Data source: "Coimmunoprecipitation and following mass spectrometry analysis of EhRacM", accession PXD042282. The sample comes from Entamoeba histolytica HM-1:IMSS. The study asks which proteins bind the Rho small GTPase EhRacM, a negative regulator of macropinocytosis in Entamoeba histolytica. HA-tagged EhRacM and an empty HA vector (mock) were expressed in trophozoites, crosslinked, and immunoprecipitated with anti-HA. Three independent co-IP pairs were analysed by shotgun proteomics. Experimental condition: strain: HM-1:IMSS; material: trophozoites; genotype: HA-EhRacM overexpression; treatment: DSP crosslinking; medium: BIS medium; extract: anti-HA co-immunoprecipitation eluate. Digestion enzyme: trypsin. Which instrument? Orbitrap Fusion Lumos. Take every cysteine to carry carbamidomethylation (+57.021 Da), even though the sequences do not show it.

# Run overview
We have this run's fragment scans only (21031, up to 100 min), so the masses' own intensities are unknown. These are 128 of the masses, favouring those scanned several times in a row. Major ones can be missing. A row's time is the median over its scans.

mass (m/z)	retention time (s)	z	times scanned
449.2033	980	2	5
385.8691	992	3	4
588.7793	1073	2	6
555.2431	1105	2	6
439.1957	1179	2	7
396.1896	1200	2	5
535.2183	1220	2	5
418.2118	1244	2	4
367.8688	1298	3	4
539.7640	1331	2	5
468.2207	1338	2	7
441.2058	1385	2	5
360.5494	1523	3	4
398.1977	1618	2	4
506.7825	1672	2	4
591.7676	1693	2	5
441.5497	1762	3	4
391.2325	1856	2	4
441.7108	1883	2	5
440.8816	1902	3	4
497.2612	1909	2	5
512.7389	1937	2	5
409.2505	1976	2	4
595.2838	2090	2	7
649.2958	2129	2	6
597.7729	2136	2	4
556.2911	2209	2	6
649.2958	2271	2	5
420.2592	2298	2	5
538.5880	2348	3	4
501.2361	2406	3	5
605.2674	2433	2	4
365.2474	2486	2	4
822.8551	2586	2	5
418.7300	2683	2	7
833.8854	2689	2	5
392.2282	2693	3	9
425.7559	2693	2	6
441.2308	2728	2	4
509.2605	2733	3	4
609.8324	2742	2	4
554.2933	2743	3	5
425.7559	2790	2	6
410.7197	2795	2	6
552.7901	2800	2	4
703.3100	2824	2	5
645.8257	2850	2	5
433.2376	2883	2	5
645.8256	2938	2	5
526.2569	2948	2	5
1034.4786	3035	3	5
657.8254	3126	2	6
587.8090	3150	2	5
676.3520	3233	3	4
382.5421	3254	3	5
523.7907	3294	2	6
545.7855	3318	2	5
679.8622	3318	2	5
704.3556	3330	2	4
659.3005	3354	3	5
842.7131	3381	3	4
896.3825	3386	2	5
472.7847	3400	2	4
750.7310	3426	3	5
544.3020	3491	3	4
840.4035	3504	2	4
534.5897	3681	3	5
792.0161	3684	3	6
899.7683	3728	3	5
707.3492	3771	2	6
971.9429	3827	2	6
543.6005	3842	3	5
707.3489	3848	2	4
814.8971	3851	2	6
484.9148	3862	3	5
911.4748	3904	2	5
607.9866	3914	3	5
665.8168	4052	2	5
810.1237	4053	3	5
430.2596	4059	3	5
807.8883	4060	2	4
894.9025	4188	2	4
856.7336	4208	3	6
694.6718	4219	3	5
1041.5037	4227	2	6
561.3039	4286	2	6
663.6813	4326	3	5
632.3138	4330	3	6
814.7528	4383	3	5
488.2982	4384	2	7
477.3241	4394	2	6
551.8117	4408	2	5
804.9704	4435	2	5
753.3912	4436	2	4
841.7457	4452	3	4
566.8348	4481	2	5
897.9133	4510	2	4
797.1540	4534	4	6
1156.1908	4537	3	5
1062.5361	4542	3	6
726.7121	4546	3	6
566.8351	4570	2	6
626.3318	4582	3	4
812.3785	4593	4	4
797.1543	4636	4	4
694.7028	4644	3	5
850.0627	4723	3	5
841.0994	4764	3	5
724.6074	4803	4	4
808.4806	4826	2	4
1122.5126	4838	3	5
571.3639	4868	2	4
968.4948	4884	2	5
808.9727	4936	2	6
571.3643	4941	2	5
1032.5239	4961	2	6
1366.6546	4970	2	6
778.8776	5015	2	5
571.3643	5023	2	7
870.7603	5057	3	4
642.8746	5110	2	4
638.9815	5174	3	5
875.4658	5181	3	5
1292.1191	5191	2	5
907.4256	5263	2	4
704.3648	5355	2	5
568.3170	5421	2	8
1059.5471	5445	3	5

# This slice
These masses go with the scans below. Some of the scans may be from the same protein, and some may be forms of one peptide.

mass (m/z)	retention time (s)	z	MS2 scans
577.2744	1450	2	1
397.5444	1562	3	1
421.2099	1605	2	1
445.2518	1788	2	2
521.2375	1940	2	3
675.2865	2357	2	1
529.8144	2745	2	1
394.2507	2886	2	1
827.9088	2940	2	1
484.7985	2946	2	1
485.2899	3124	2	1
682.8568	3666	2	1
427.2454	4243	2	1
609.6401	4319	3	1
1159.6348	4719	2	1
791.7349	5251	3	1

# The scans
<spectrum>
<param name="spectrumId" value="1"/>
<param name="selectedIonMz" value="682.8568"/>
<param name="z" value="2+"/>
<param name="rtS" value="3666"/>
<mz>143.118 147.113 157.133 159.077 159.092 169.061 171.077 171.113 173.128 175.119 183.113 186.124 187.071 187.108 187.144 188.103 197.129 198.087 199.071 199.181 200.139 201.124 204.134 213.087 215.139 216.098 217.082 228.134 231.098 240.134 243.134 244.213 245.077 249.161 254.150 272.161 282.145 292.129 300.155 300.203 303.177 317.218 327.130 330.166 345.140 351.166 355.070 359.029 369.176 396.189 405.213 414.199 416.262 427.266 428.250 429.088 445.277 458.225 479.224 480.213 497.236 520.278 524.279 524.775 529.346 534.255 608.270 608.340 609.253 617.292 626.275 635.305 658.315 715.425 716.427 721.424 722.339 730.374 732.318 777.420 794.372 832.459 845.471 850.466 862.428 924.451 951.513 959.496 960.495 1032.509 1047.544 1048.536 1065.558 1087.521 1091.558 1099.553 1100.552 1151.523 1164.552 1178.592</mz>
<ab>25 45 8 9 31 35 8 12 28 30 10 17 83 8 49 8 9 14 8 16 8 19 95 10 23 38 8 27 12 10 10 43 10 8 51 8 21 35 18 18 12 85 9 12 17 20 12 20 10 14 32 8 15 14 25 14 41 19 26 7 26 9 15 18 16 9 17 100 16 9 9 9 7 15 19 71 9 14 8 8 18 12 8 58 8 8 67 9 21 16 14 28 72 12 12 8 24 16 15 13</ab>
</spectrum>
Possible identities: {"EGINTEIYQLGK": "very strong, 99%"}
Source protein: Iron-sulfur flavoprotein, putative (EHI_138480, C4M3J0)
Labelled peaks: 608.340 -> y5, 204.134 -> y2, 317.218 -> y3, 187.071 -> b2, 1065.558 -> y9, 721.424 -> y6, 951.513 -> y8, 850.466 -> y7, 147.113 -> y1, 445.277 -> y4, 216.098 -> internal-NT, 169.061 -> b2-H2O, 292.129 -> internal-YQ, 405.213 -> internal-IYQ, 1048.536 -> y9-NH3, 228.134 -> internal-IN, 497.236 -> b5-H2O, 143.118 -> internal-GI-CO, 428.250 -> y4-NH3, 215.139 -> internal-EI-CO, 282.145 -> b3-H2O, 458.225 -> internal-INTE, 300.155 -> b3, 524.775 -> y9-NH3++, 186.124 -> y2-H2O, 345.140 -> internal-NTE, 524.279 -> y9-H2O++, 396.189 -> b4-H2O, 427.266 -> y4-H2O, 198.087 -> internal-NT-H2O, 1047.544 -> y9-H2O, 231.098 -> internal-TE, 171.113 -> internal-GI, 832.459 -> y7-H2O, 243.134 -> internal-EI, 213.087 -> internal-TE-H2O, 534.255 -> internal-EIYQ, 327.130 -> internal-NTE-H2O, 626.275 -> b6-H2O, 159.077 -> a2, 187.108 -> y2-NH3, 414.199 -> b4, 188.103 -> internal-NT-CO, 272.161 -> a3, 200.139 -> internal-IN-CO
Looks chimeric with: VTGM[Oxidation]DEWLLQR (2+), giving 175.119 -> y1, 201.124 -> b2, 303.177 -> y2, 416.262 -> y3, 529.346 -> y4, 715.425 -> y5, 959.496 -> y7

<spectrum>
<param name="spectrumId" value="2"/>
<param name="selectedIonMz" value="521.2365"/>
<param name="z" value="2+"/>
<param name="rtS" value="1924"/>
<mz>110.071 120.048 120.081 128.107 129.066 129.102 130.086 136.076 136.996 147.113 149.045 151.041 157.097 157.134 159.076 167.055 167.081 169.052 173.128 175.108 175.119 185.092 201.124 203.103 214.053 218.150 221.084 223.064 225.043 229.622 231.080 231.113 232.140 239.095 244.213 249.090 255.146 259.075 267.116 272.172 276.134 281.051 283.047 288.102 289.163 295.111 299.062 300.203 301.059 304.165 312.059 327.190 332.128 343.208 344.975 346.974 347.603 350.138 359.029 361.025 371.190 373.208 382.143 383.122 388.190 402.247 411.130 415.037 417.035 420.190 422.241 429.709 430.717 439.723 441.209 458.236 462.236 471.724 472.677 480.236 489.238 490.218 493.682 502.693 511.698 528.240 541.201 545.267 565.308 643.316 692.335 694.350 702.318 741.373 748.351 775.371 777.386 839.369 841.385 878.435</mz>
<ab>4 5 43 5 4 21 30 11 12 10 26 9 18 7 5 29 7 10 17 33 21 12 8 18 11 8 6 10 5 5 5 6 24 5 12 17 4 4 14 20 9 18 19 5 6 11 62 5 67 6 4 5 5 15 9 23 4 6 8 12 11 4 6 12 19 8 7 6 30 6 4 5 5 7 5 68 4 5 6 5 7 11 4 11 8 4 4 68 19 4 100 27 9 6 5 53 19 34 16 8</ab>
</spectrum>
Possible identities: {"TTM[Oxidation]FSPEGR": "very strong, 99%"}
Source protein: Proteasome subunit alpha type (EHI_167720, C4M7Z3)
Labelled peaks: 692.335 -> y6, 458.236 -> y4, 545.267 -> y5, 775.371 -> y7-CH4SO, 120.081 -> immonium F, 839.369 -> y7, 175.108 -> a2, 232.140 -> y2, 175.119 -> y1, 388.190 -> y7-CH4SO++, 203.103 -> b2, 185.092 -> b2-H2O, 489.238 -> prec-CH4SO++, 420.190 -> y7++, 350.138 -> b3, 382.143 -> internal-M[Oxidation]FS, 441.209 -> y4-NH3, 229.622 -> y4++, 332.128 -> b3-H2O, 528.240 -> y5-NH3

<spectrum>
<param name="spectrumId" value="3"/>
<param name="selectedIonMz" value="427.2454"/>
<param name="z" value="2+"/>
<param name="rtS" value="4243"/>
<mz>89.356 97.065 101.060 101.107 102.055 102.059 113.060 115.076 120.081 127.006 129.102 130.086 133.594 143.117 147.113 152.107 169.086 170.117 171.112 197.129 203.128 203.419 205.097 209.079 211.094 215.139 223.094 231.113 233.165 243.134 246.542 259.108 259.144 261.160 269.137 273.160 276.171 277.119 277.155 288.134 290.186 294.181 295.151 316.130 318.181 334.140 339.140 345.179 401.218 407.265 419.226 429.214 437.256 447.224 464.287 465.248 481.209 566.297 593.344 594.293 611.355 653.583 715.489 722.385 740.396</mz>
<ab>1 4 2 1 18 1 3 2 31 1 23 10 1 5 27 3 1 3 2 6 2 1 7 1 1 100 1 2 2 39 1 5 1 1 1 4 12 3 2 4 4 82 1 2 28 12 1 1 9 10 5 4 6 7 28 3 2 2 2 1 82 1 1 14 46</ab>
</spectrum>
Possible identities: {"LEFGIFK": "very strong, 99%"}
Source protein: Proteasome subunit alpha type (EHI_167720, C4M7Z3)
Labelled peaks: 215.139 -> a2, 294.181 -> y2, 611.355 -> y5, 740.396 -> y6, 243.134 -> b2, 120.081 -> immonium F, 318.181 -> internal-FGI, 464.287 -> y4, 147.113 -> y1, 129.102 -> y1-H2O, 102.055 -> immonium E, 722.385 -> y6-H2O, 276.171 -> y2-H2O, 334.140 -> internal-EFG, 130.086 -> y1-NH3, 407.265 -> y3, 205.097 -> internal-FG, 447.224 -> b4, 143.117 -> internal-GI-CO, 259.108 -> internal-EF-H2O, 419.226 -> a4, 429.214 -> b4-H2O, 277.119 -> internal-EF, 465.248 -> internal-FGIF, 316.130 -> internal-EFG-H2O, 171.112 -> internal-GI, 277.155 -> y2-NH3, 233.165 -> internal-IF-CO, 261.160 -> internal-IF, 101.107 -> immonium K

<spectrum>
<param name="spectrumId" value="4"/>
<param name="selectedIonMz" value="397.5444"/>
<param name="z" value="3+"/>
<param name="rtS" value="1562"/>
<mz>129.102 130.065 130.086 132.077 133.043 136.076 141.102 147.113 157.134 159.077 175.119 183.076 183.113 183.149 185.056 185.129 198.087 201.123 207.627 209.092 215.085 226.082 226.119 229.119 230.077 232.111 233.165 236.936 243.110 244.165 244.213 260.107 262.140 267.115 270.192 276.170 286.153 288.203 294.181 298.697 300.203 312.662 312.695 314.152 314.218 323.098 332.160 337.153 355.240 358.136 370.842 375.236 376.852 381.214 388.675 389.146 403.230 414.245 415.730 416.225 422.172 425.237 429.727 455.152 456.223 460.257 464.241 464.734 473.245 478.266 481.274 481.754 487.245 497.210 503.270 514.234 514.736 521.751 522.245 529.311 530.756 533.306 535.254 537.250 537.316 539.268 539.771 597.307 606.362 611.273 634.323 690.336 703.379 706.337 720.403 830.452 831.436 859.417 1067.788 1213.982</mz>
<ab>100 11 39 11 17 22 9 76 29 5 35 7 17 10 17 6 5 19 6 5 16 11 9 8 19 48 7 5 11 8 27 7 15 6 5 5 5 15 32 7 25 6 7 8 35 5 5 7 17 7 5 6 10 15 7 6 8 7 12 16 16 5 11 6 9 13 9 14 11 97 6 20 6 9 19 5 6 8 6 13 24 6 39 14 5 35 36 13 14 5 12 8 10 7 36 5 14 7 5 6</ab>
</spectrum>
Possible identities: {"LDNQNKPSFK": "very strong, 99%"}
Source protein: Proteasome subunit alpha type (EHI_167720, C4M7Z3)
Labelled peaks: 129.102 -> y1-H2O, 478.266 -> y4, 147.113 -> y1, 130.086 -> y1-NH3, 720.403 -> y6, 539.771 -> y9++ 13C, 539.268 -> y9++, 294.181 -> y2, 530.756 -> y9-NH3++, 481.754 -> y8++, 201.123 -> a2, 416.225 -> y7-NH3++, 381.214 -> y3, 831.436 -> y7-NH3, 606.362 -> y5, 460.257 -> y4-H2O, 415.730 -> y7-H2O++, 473.245 -> y8-NH3++, 703.379 -> y6-NH3, 314.152 -> internal-PSF-H2O, 229.119 -> b2, 358.136 -> internal-DNQ, 332.160 -> internal-PSF, 830.452 -> y7-H2O, 276.170 -> y2-H2O

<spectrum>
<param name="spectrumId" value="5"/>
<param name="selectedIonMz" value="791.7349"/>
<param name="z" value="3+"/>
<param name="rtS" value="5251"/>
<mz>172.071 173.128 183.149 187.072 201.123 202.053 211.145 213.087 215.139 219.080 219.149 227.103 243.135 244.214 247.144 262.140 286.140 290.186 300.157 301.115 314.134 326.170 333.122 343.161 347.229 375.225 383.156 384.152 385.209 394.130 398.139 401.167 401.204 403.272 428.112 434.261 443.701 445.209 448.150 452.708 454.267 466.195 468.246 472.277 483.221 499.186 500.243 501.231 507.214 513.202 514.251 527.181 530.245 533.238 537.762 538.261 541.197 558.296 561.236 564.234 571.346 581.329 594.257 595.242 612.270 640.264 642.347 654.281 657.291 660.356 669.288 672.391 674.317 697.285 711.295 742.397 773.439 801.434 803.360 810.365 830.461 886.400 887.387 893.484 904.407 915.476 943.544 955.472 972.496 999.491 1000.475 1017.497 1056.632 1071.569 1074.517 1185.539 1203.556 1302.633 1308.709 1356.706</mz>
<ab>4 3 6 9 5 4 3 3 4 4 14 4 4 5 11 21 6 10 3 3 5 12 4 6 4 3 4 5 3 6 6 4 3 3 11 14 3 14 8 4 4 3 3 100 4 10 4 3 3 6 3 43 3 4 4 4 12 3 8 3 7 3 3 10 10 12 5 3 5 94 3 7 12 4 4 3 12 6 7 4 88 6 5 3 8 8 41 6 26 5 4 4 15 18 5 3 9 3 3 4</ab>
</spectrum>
Possible identities: {"AM[Oxidation]NDLLETLGEVVGNETVPIDK": "very strong, 99%"}
Source protein: UEV domain-containing protein (EHI_194210, C4LZT6)
Labelled peaks: 472.277 -> y4, 972.496 -> y9, 262.140 -> y2, 1071.569 -> y10, 674.317 -> b6, 326.170 -> internal-PID, 1203.556 -> b11, 561.236 -> b5, 915.476 -> y8, 904.407 -> b8, 448.150 -> b4, 571.346 -> y5, 672.391 -> y6, 803.360 -> b7, 801.434 -> y7, 886.400 -> b8-H2O, 286.140 -> internal-GEV, 343.161 -> internal-NDL, 955.472 -> y9-NH3, 887.387 -> b8-NH3, 384.152 -> b4-CH4SO, 657.291 -> b6-NH3, 1074.517 -> b10, 999.491 -> b9-H2O, 1017.497 -> b9, 454.267 -> y4-H2O, 1000.475 -> b9-NH3, 533.238 -> a5, 219.080 -> b2, 1356.706 -> y13, 333.122 -> b3, 300.157 -> internal-LGE, 375.225 -> y3, 385.209 -> internal-GEVV, 401.204 -> internal-ETLG, 1185.539 -> b11-H2O, 1302.633 -> b12, 301.115 -> internal-GNE

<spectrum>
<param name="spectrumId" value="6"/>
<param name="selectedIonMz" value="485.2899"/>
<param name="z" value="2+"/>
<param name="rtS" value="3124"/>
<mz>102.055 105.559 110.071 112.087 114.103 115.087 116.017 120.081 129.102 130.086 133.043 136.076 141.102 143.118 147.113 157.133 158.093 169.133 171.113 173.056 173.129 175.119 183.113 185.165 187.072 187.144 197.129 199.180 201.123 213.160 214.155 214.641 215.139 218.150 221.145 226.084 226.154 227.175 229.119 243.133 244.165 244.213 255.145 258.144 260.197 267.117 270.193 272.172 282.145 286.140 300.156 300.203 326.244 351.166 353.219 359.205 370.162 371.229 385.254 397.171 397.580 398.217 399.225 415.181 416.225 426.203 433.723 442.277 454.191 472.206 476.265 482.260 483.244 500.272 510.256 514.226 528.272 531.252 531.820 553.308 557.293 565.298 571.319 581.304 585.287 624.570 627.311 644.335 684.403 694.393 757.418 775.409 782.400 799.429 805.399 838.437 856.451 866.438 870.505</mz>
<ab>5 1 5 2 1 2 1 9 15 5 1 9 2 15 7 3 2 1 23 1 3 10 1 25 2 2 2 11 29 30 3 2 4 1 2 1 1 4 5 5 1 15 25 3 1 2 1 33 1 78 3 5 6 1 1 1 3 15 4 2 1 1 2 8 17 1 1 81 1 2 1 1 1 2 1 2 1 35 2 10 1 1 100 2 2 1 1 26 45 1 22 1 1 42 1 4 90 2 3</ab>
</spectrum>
Possible identities: {"VLLIN[Deamidated]GSPR": "weak, 50%", "VLIIN[Deamidated]GSPR": "weak, 50%"}
The I/L forms fit the peaks equally well.
Source protein: Iron-sulfur flavoprotein, putative (EHI_138480, C4M3J0)
Labelled peaks (first sequence): 286.140 -> internal-IN[Deamidated]G, 531.252 -> y5, 272.172 -> y2, 213.160 -> b2, 644.335 -> y6, 185.165 -> a2, 255.145 -> y2-NH3, 757.418 -> y7, 416.225 -> y4, 175.119 -> y1, 326.244 -> b3, 870.505 -> y8, 514.226 -> y5-NH3, 112.087 -> immonium R-NH3, 399.225 -> internal-LIN[Deamidated]G, 158.093 -> y1-NH3, 359.205 -> y3, 627.311 -> y6-NH3, 398.217 -> y4-H2O

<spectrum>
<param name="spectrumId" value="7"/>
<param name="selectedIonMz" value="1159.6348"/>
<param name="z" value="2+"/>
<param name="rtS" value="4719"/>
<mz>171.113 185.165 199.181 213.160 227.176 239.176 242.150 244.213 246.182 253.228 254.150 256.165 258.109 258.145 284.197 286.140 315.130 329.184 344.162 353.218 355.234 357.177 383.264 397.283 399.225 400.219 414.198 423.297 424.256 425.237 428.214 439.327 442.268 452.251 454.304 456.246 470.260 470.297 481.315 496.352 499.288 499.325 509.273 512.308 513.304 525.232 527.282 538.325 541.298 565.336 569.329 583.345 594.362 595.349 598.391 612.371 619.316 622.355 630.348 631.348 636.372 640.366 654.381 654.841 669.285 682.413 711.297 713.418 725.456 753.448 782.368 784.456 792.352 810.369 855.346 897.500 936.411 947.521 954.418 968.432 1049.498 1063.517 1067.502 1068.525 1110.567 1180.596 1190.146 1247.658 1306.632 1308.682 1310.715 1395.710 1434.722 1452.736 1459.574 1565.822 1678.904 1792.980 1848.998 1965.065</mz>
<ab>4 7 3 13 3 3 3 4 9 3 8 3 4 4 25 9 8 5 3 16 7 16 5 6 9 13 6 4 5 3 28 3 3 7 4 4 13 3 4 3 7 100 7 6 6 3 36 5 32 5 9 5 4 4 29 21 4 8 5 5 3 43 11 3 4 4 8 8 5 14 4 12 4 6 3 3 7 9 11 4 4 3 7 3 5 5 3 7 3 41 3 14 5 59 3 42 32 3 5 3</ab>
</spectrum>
Possible identities: {"IVAADGIIIGSPTYYADVPGVVK": "very strong, 99%"}
Source protein: Iron-sulfur flavoprotein, putative (EHI_138480, C4M3J0)
Labelled peaks: 499.325 -> y5, 1452.736 -> y14, 640.366 -> b7, 1565.822 -> y15, 1308.682 -> y12, 527.282 -> b6, 1678.904 -> y16, 598.391 -> y6, 284.197 -> b3, 612.371 -> a7, 357.177 -> internal-VAAD, 353.218 -> internal-VPGV, 1395.710 -> y13, 753.448 -> b8, 470.260 -> b5, 213.160 -> b2, 784.456 -> y8, 399.225 -> internal-DGII, 246.182 -> y2, 286.140 -> internal-DGI, 947.521 -> y9, 315.130 -> internal-AADG, 711.297 -> internal-PTYYAD, 713.418 -> y7, 254.150 -> internal-VPG, 622.355 -> b7-H2O, 499.288 -> a6, 355.234 -> b4, 185.165 -> a2, 509.273 -> b6-H2O, 452.251 -> b5-H2O, 397.283 -> internal-GIII, 725.456 -> a8, 1434.722 -> y14-H2O, 1848.998 -> y18, 258.109 -> internal-AAD, 171.113 -> internal-VA, 258.145 -> internal-IGS, 227.176 -> internal-II, 525.232 -> internal-PTYY, 654.841 -> y12++, 199.181 -> internal-II-CO, 442.268 -> a5, 242.150 -> internal-VAA, 256.165 -> internal-GVV

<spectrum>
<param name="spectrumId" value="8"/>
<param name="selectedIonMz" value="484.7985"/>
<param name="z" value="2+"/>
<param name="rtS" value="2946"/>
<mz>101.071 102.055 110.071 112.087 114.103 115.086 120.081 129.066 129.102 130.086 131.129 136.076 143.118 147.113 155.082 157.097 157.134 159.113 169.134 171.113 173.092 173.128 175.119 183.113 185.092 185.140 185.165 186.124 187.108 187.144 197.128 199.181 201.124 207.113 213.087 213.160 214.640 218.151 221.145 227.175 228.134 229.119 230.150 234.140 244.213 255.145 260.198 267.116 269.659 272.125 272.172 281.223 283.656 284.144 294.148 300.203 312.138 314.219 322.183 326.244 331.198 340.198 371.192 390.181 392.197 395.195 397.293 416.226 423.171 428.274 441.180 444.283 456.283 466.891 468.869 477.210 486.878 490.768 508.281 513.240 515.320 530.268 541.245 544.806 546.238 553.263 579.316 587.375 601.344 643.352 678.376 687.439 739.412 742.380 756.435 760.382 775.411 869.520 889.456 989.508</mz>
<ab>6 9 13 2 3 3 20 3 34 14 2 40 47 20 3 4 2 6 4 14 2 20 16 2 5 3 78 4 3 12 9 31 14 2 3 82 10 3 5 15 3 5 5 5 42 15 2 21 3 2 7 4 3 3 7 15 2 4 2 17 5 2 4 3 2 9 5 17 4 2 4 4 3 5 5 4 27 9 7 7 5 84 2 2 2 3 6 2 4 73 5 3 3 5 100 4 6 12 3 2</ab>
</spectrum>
Possible identities: {"VLLINGSPR": "strong, 95%"}
Source protein: Iron-sulfur flavoprotein, putative (EHI_138480, C4M3J0)
Labelled peaks: 756.435 -> y7, 530.268 -> y5, 213.160 -> b2, 185.165 -> a2, 643.352 -> y6, 199.181 -> internal-LL-CO, 326.244 -> b3, 416.226 -> y4, 175.119 -> y1, 227.175 -> internal-LL, 255.145 -> y2-NH3, 869.520 -> y8, 272.172 -> y2, 513.240 -> y5-NH3, 185.092 -> internal-SP, 157.097 -> internal-SP-CO, 228.134 -> internal-IN, 739.412 -> y7-NH3, 112.087 -> immonium R-NH3, 322.183 -> y6++

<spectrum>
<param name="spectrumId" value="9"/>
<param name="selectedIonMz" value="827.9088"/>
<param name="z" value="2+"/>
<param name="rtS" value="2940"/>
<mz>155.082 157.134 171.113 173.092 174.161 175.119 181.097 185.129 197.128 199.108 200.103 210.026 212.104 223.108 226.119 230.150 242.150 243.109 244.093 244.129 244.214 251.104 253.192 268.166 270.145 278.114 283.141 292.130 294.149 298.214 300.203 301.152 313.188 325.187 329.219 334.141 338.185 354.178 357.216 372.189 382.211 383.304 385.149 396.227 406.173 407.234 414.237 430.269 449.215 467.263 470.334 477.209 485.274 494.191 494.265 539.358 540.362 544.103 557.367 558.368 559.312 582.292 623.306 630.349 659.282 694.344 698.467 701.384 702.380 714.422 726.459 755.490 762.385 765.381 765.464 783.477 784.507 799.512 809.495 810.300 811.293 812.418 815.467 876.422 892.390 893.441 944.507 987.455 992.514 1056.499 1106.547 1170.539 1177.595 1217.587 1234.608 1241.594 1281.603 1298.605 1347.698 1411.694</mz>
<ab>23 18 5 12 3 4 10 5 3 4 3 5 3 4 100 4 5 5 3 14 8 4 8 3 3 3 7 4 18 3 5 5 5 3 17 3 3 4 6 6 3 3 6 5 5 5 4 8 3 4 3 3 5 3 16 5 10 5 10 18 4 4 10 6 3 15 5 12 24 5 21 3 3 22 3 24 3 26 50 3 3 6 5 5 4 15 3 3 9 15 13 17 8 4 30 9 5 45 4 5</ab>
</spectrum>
Possible identities: {"ATAIGANYQAAESIM[Oxidation]K": "very strong, 99%"}
Source protein: Proteasome subunit alpha type (EHI_167720, C4M7Z3)
Labelled peaks: 226.119 -> b3-H2O, 1298.605 -> y12, 1234.608 -> y12-CH4SO, 155.082 -> b2-H2O, 765.381 -> y7, 294.149 -> y2, 157.134 -> internal-AI-CO, 1170.539 -> y10, 329.219 -> a4, 494.265 -> y4, 1056.499 -> y9, 893.441 -> y8, 694.344 -> y6, 244.129 -> b3, 1106.547 -> y10-CH4SO, 701.384 -> y7-CH4SO, 173.092 -> b2, 623.306 -> y5, 1241.594 -> y11, 430.269 -> y4-CH4SO, 357.216 -> b4, 630.349 -> y6-CH4SO, 242.150 -> internal-AIG, 876.422 -> y8-NH3, 406.173 -> internal-NYQ, 243.109 -> internal-GAN, 1411.694 -> y13, 485.274 -> b6, 171.113 -> internal-IG, 407.234 -> y3, 313.188 -> internal-AIGA, 185.129 -> internal-AI, 396.227 -> b5-H2O, 559.312 -> y5-CH4SO, 582.292 -> b7-NH3, 292.130 -> internal-YQ, 1347.698 -> y13-CH4SO, 414.237 -> b5, 230.150 -> y2-CH4SO, 467.263 -> b6-H2O, 477.209 -> internal-ANYQ, 278.114 -> internal-NY, 762.385 -> b8, 200.103 -> internal-QA

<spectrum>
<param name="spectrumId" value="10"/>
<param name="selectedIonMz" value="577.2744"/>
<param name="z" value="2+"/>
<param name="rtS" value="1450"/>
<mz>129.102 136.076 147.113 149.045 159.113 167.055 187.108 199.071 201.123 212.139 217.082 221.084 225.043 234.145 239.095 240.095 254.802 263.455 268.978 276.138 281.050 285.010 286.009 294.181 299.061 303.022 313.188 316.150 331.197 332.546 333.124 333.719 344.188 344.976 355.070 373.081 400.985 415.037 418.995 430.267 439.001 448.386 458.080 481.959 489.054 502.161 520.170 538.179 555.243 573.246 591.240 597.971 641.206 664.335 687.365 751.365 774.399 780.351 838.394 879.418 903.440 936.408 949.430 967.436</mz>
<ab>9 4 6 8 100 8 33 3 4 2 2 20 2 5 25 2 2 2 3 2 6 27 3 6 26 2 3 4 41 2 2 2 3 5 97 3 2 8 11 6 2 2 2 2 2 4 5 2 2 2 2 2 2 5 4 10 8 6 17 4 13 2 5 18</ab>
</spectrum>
Possible identities: {"SVESSSM[Oxidation]VPSK": "very strong, 99%"}
Source protein: Proteasome subunit alpha type (EHI_167720, C4M7Z3)
Labelled peaks: 159.113 -> a2, 331.197 -> y3, 187.108 -> b2, 967.436 -> y9, 838.394 -> y8, 903.440 -> y9-CH4SO, 751.365 -> y7, 129.102 -> y1-H2O, 774.399 -> y8-CH4SO, 430.267 -> y4, 147.113 -> y1, 234.145 -> y2, 664.335 -> y6, 949.430 -> y9-H2O, 687.365 -> y7-CH4SO, 316.150 -> b3, 313.188 -> y3-H2O, 199.071 -> internal-ES-H2O, 217.082 -> internal-ES

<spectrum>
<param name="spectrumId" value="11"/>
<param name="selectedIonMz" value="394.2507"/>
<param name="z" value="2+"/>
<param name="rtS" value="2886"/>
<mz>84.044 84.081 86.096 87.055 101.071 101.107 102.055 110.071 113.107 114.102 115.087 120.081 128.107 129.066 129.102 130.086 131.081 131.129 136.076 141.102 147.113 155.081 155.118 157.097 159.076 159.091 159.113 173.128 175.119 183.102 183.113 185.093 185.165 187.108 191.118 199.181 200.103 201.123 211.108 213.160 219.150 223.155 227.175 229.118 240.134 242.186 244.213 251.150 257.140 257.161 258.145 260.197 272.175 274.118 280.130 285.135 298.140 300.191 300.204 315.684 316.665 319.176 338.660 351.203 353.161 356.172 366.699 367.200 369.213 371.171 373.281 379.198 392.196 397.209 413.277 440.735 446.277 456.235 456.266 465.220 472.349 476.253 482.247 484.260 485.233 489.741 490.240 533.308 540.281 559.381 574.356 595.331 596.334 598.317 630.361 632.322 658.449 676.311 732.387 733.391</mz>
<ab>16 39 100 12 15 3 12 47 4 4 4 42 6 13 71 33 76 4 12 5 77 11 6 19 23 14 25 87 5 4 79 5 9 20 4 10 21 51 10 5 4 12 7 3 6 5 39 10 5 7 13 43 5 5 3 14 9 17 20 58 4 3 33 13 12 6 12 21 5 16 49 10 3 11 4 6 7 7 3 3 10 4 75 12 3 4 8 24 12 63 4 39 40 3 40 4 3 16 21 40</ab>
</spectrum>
Possible identities: {"EVSVLLK": "very strong, 99%"}
Source protein: Proteasome subunit alpha type (EHI_167720, C4M7Z3)
Labelled peaks: 86.096 -> immonium L/I, 147.113 -> y1, 129.102 -> y1-H2O, 559.381 -> y5, 201.123 -> a2, 373.281 -> y3, 260.197 -> y2, 84.081 -> immonium K-NH3, 130.086 -> y1-NH3, 300.191 -> internal-SVL, 84.044 -> immonium E-H2O, 102.055 -> a1, 397.209 -> b4-H2O, 211.108 -> b2-H2O, 472.349 -> y4, 298.140 -> b3-H2O, 242.186 -> y2-H2O, 413.277 -> internal-SVLL, 229.118 -> b2, 658.449 -> y6, 101.107 -> immonium K

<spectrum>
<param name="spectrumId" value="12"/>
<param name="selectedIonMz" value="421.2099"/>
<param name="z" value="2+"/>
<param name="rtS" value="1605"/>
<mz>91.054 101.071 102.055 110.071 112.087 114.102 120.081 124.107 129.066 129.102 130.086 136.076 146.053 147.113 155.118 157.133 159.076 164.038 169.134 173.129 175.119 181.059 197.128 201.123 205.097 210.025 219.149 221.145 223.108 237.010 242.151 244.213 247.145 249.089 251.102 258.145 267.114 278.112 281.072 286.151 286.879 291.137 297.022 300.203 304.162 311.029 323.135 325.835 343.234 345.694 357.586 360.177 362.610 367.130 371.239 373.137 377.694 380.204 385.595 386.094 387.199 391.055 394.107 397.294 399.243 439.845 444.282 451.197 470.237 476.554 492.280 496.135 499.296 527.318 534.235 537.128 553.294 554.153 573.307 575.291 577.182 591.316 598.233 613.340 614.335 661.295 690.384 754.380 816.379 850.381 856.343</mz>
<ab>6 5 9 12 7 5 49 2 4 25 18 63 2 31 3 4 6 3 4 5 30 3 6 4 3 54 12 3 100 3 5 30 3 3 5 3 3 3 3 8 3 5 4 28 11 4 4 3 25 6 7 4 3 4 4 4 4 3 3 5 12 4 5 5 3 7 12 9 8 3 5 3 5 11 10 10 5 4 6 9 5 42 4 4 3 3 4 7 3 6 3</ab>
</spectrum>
Possible identities: {"SYM[Oxidation]TPVK": "very strong, 99%"}
Source protein: Cysteine protease, putative (EHI_197490, A0A8U0WQ26)
Labelled peaks: 223.108 -> a2, 136.076 -> immonium Y, 591.316 -> y5, 147.113 -> y1, 343.234 -> y3, 129.102 -> y1-H2O, 130.086 -> y1-NH3, 444.282 -> y4, 527.318 -> y5-CH4SO, 754.380 -> y6, 345.694 -> y6-CH4SO++, 573.307 -> y5-H2O, 251.102 -> b2, 377.694 -> y6++, 690.384 -> y6-CH4SO

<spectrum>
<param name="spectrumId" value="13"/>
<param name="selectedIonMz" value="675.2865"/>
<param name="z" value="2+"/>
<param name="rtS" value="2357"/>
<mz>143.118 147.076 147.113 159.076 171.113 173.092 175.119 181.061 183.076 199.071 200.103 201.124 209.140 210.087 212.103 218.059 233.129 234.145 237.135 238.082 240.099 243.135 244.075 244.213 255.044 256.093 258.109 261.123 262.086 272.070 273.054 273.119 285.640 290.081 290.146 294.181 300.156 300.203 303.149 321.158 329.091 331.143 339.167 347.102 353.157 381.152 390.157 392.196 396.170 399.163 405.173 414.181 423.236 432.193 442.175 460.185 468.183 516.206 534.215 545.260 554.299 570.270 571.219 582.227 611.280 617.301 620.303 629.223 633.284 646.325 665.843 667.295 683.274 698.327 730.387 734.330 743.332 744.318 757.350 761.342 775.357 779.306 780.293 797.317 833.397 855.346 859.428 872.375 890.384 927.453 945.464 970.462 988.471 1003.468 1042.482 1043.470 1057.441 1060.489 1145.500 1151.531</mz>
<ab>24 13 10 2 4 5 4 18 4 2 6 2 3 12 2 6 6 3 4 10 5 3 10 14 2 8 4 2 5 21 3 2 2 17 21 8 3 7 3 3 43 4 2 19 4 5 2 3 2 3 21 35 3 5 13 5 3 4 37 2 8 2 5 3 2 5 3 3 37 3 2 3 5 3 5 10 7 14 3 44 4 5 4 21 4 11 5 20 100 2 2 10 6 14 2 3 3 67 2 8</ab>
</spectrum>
Possible identities: {"ECGIEQVEDRD": "very strong, 99%"}
Source protein: Proteasome subunit alpha type (EHI_167720, C4M7Z3)
Labelled peaks: 890.384 -> y7, 1060.489 -> y9, 761.342 -> y6, 329.091 -> b3-H2O, 534.215 -> y4, 633.284 -> y5, 143.118 -> internal-GI-CO, 405.173 -> y3, 272.070 -> b2-H2O, 290.146 -> y2, 872.375 -> y7-H2O, 347.102 -> b3, 290.081 -> b2, 1003.468 -> y8, 744.318 -> y6-NH3, 442.175 -> b4-H2O, 743.332 -> y6-H2O, 218.059 -> internal-CG, 262.086 -> a2, 571.219 -> b5-H2O, 240.099 -> internal-EQ-H2O, 432.193 -> a4, 460.185 -> b4, 171.113 -> internal-GI, 331.143 -> internal-CGI, 258.109 -> internal-EQ, 516.206 -> y4-H2O, 243.135 -> internal-IE, 300.156 -> internal-GIE, 1043.470 -> y9-NH3, 273.119 -> y2-NH3, 1042.482 -> y9-H2O

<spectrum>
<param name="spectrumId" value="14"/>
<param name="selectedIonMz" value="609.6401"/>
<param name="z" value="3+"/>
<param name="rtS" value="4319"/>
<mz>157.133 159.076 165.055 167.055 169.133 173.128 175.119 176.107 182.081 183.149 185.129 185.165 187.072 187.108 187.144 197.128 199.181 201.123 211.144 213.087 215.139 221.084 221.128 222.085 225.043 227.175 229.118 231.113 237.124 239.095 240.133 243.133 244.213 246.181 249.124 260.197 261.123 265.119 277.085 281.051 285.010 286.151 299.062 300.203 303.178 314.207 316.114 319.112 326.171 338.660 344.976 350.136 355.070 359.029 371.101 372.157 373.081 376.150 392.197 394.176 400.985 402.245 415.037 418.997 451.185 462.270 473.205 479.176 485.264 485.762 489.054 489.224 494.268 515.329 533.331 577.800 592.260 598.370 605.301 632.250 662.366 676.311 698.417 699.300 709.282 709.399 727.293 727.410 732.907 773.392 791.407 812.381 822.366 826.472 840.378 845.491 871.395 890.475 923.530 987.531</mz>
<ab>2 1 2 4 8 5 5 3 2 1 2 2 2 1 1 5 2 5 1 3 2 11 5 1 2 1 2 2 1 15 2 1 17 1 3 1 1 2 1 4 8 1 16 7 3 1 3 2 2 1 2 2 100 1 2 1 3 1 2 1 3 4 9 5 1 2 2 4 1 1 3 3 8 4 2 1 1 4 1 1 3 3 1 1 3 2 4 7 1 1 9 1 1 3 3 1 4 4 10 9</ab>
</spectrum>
Possible identities: {"FTYGEEIPVEM[Oxidation]LVQR": "very strong, 99%"}
Source protein: Proteasome subunit alpha type (EHI_167720, C4M7Z3)
Labelled peaks: 923.530 -> y8-CH4SO, 791.407 -> y6, 987.531 -> y8, 494.268 -> y8++, 727.410 -> y6-CH4SO, 175.119 -> y1, 221.128 -> a2, 515.329 -> y4, 402.245 -> y3, 598.370 -> y5-CH4SO, 890.475 -> y7, 727.293 -> b6, 662.366 -> y5, 303.178 -> y2, 249.124 -> b2, 840.378 -> b7, 709.282 -> b6-H2O, 231.113 -> b2-H2O, 462.270 -> y8-CH4SO++, 822.366 -> b7-H2O, 485.762 -> y8-H2O++ 13C, 485.264 -> y8-H2O++, 812.381 -> a7, 394.176 -> b3-H2O, 286.151 -> y2-NH3, 699.300 -> a6, 773.392 -> y6-H2O

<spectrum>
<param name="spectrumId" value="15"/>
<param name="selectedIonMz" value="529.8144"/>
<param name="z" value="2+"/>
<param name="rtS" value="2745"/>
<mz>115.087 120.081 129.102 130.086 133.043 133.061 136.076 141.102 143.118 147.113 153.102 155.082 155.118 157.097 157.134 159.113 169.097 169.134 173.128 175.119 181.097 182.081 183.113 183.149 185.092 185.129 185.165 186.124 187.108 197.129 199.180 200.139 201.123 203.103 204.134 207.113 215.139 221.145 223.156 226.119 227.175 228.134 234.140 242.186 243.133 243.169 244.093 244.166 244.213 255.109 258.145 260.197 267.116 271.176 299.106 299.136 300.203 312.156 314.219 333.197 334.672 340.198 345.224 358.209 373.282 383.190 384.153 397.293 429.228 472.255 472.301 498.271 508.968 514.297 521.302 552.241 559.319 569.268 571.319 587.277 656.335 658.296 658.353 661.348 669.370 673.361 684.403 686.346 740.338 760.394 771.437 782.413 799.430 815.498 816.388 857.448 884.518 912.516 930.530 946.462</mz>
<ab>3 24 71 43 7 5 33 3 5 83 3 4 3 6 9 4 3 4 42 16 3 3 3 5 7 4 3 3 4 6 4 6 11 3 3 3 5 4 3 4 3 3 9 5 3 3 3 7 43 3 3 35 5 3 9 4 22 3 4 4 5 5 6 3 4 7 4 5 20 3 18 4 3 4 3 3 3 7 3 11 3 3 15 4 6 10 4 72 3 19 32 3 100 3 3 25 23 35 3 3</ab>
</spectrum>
Compared with scan 11, the neutral mass is about 271.13 Da heavier. The peaks in common include that scan's y1, y2 and y3.
Possible identities: {"DREVSVLLK": "moderate, 80%"}
Source protein: Proteasome subunit alpha type (EHI_167720, C4M7Z3), if the peptide is right
Labelled peaks: 799.430 -> b7, 147.113 -> y1, 686.346 -> b6, 129.102 -> y1-H2O, 130.086 -> y1-NH3, 260.197 -> y2, 912.516 -> b8, 771.437 -> a7, 884.518 -> a8, 472.301 -> y8++, 658.353 -> a6, 587.277 -> b5, 569.268 -> b5-H2O, 242.186 -> y2-H2O, 334.672 -> b6-H2O++, 373.282 -> y3, 384.153 -> b3-NH3, 472.255 -> internal-REVS, 521.302 -> prec-NH3++, 255.109 -> b2-NH3, 243.169 -> y2-NH3

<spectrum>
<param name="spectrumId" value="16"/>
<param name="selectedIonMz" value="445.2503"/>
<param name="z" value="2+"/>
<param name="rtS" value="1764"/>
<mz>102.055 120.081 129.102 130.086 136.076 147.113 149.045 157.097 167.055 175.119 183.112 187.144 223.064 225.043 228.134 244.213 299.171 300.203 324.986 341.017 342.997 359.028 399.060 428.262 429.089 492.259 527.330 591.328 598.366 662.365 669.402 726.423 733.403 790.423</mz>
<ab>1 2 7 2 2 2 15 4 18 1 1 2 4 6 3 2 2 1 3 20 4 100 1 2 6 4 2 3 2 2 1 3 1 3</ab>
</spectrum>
Possible identities: {"VGAAVVM[Oxidation]AR": "strong, 90%"}
Source protein: Iron-sulfur flavoprotein, putative (EHI_138480, C4M3J0)
Labelled peaks: 129.102 -> a2, 157.097 -> b2, 492.259 -> y4, 726.423 -> y8-CH4SO, 790.423 -> y8, 591.328 -> y5, 228.134 -> b3, 662.365 -> y6, 527.330 -> y5-CH4SO, 598.366 -> y6-CH4SO, 299.171 -> b4, 428.262 -> y4-CH4SO, 175.119 -> y1, 669.402 -> y7-CH4SO, 733.403 -> y7

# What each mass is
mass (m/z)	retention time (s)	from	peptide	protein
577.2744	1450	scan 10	SVESSSM[Oxidation]VPSK	Proteasome subunit alpha type (C4M7Z3)
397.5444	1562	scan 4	LDNQNKPSFK	Proteasome subunit alpha type (C4M7Z3)
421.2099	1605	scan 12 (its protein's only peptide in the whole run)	SYM[Oxidation]TPVK	Cysteine protease, putative (A0A8U0WQ26) (rests on one peptide)
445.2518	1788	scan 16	VGAAVVM[Oxidation]AR	Iron-sulfur flavoprotein, putative (C4M3J0)
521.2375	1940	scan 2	TTM[Oxidation]FSPEGR	Proteasome subunit alpha type (C4M7Z3)
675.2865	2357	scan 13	ECGIEQVEDRD	Proteasome subunit alpha type (C4M7Z3)
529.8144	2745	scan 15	DREVSVLLK (uncertain)	Proteasome subunit alpha type (C4M7Z3), if the peptide is right
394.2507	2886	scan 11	EVSVLLK	Proteasome subunit alpha type (C4M7Z3)
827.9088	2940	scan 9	ATAIGANYQAAESIM[Oxidation]K	Proteasome subunit alpha type (C4M7Z3)
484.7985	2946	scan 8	VLLINGSPR	Iron-sulfur flavoprotein, putative (C4M3J0)
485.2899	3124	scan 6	VLLIN[Deamidated]GSPR (I or L uncertain)	Iron-sulfur flavoprotein, putative (C4M3J0)
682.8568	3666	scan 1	EGINTEIYQLGK	Iron-sulfur flavoprotein, putative (C4M3J0)
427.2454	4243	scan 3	LEFGIFK	Proteasome subunit alpha type (C4M7Z3)
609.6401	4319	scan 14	FTYGEEIPVEM[Oxidation]LVQR	Proteasome subunit alpha type (C4M7Z3)
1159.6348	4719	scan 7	IVAADGIIIGSPTYYADVPGVVK	Iron-sulfur flavoprotein, putative (C4M3J0)
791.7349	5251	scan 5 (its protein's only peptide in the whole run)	AM[Oxidation]NDLLETLGEVVGNETVPIDK	UEV domain-containing protein (C4LZT6) (rests on one peptide)

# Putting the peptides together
- Scans 1, 6, 7, 8 and 16: 4 peptides of Iron-sulfur flavoprotein, putative (EHI_138480, C4M3J0). These scans cover residues 7-15, 34-45, 77-99 and 119-127 of its 195 residues.
- Scans 2, 3, 4, 9, 10, 11, 13 and 14: 8 peptides of Proteasome subunit alpha type (EHI_167720, C4M7Z3). These scans cover residues 9-17, 99-113, 161-176, 199-226 and 232-249 of its 249 residues. Scan 15 may belong here too.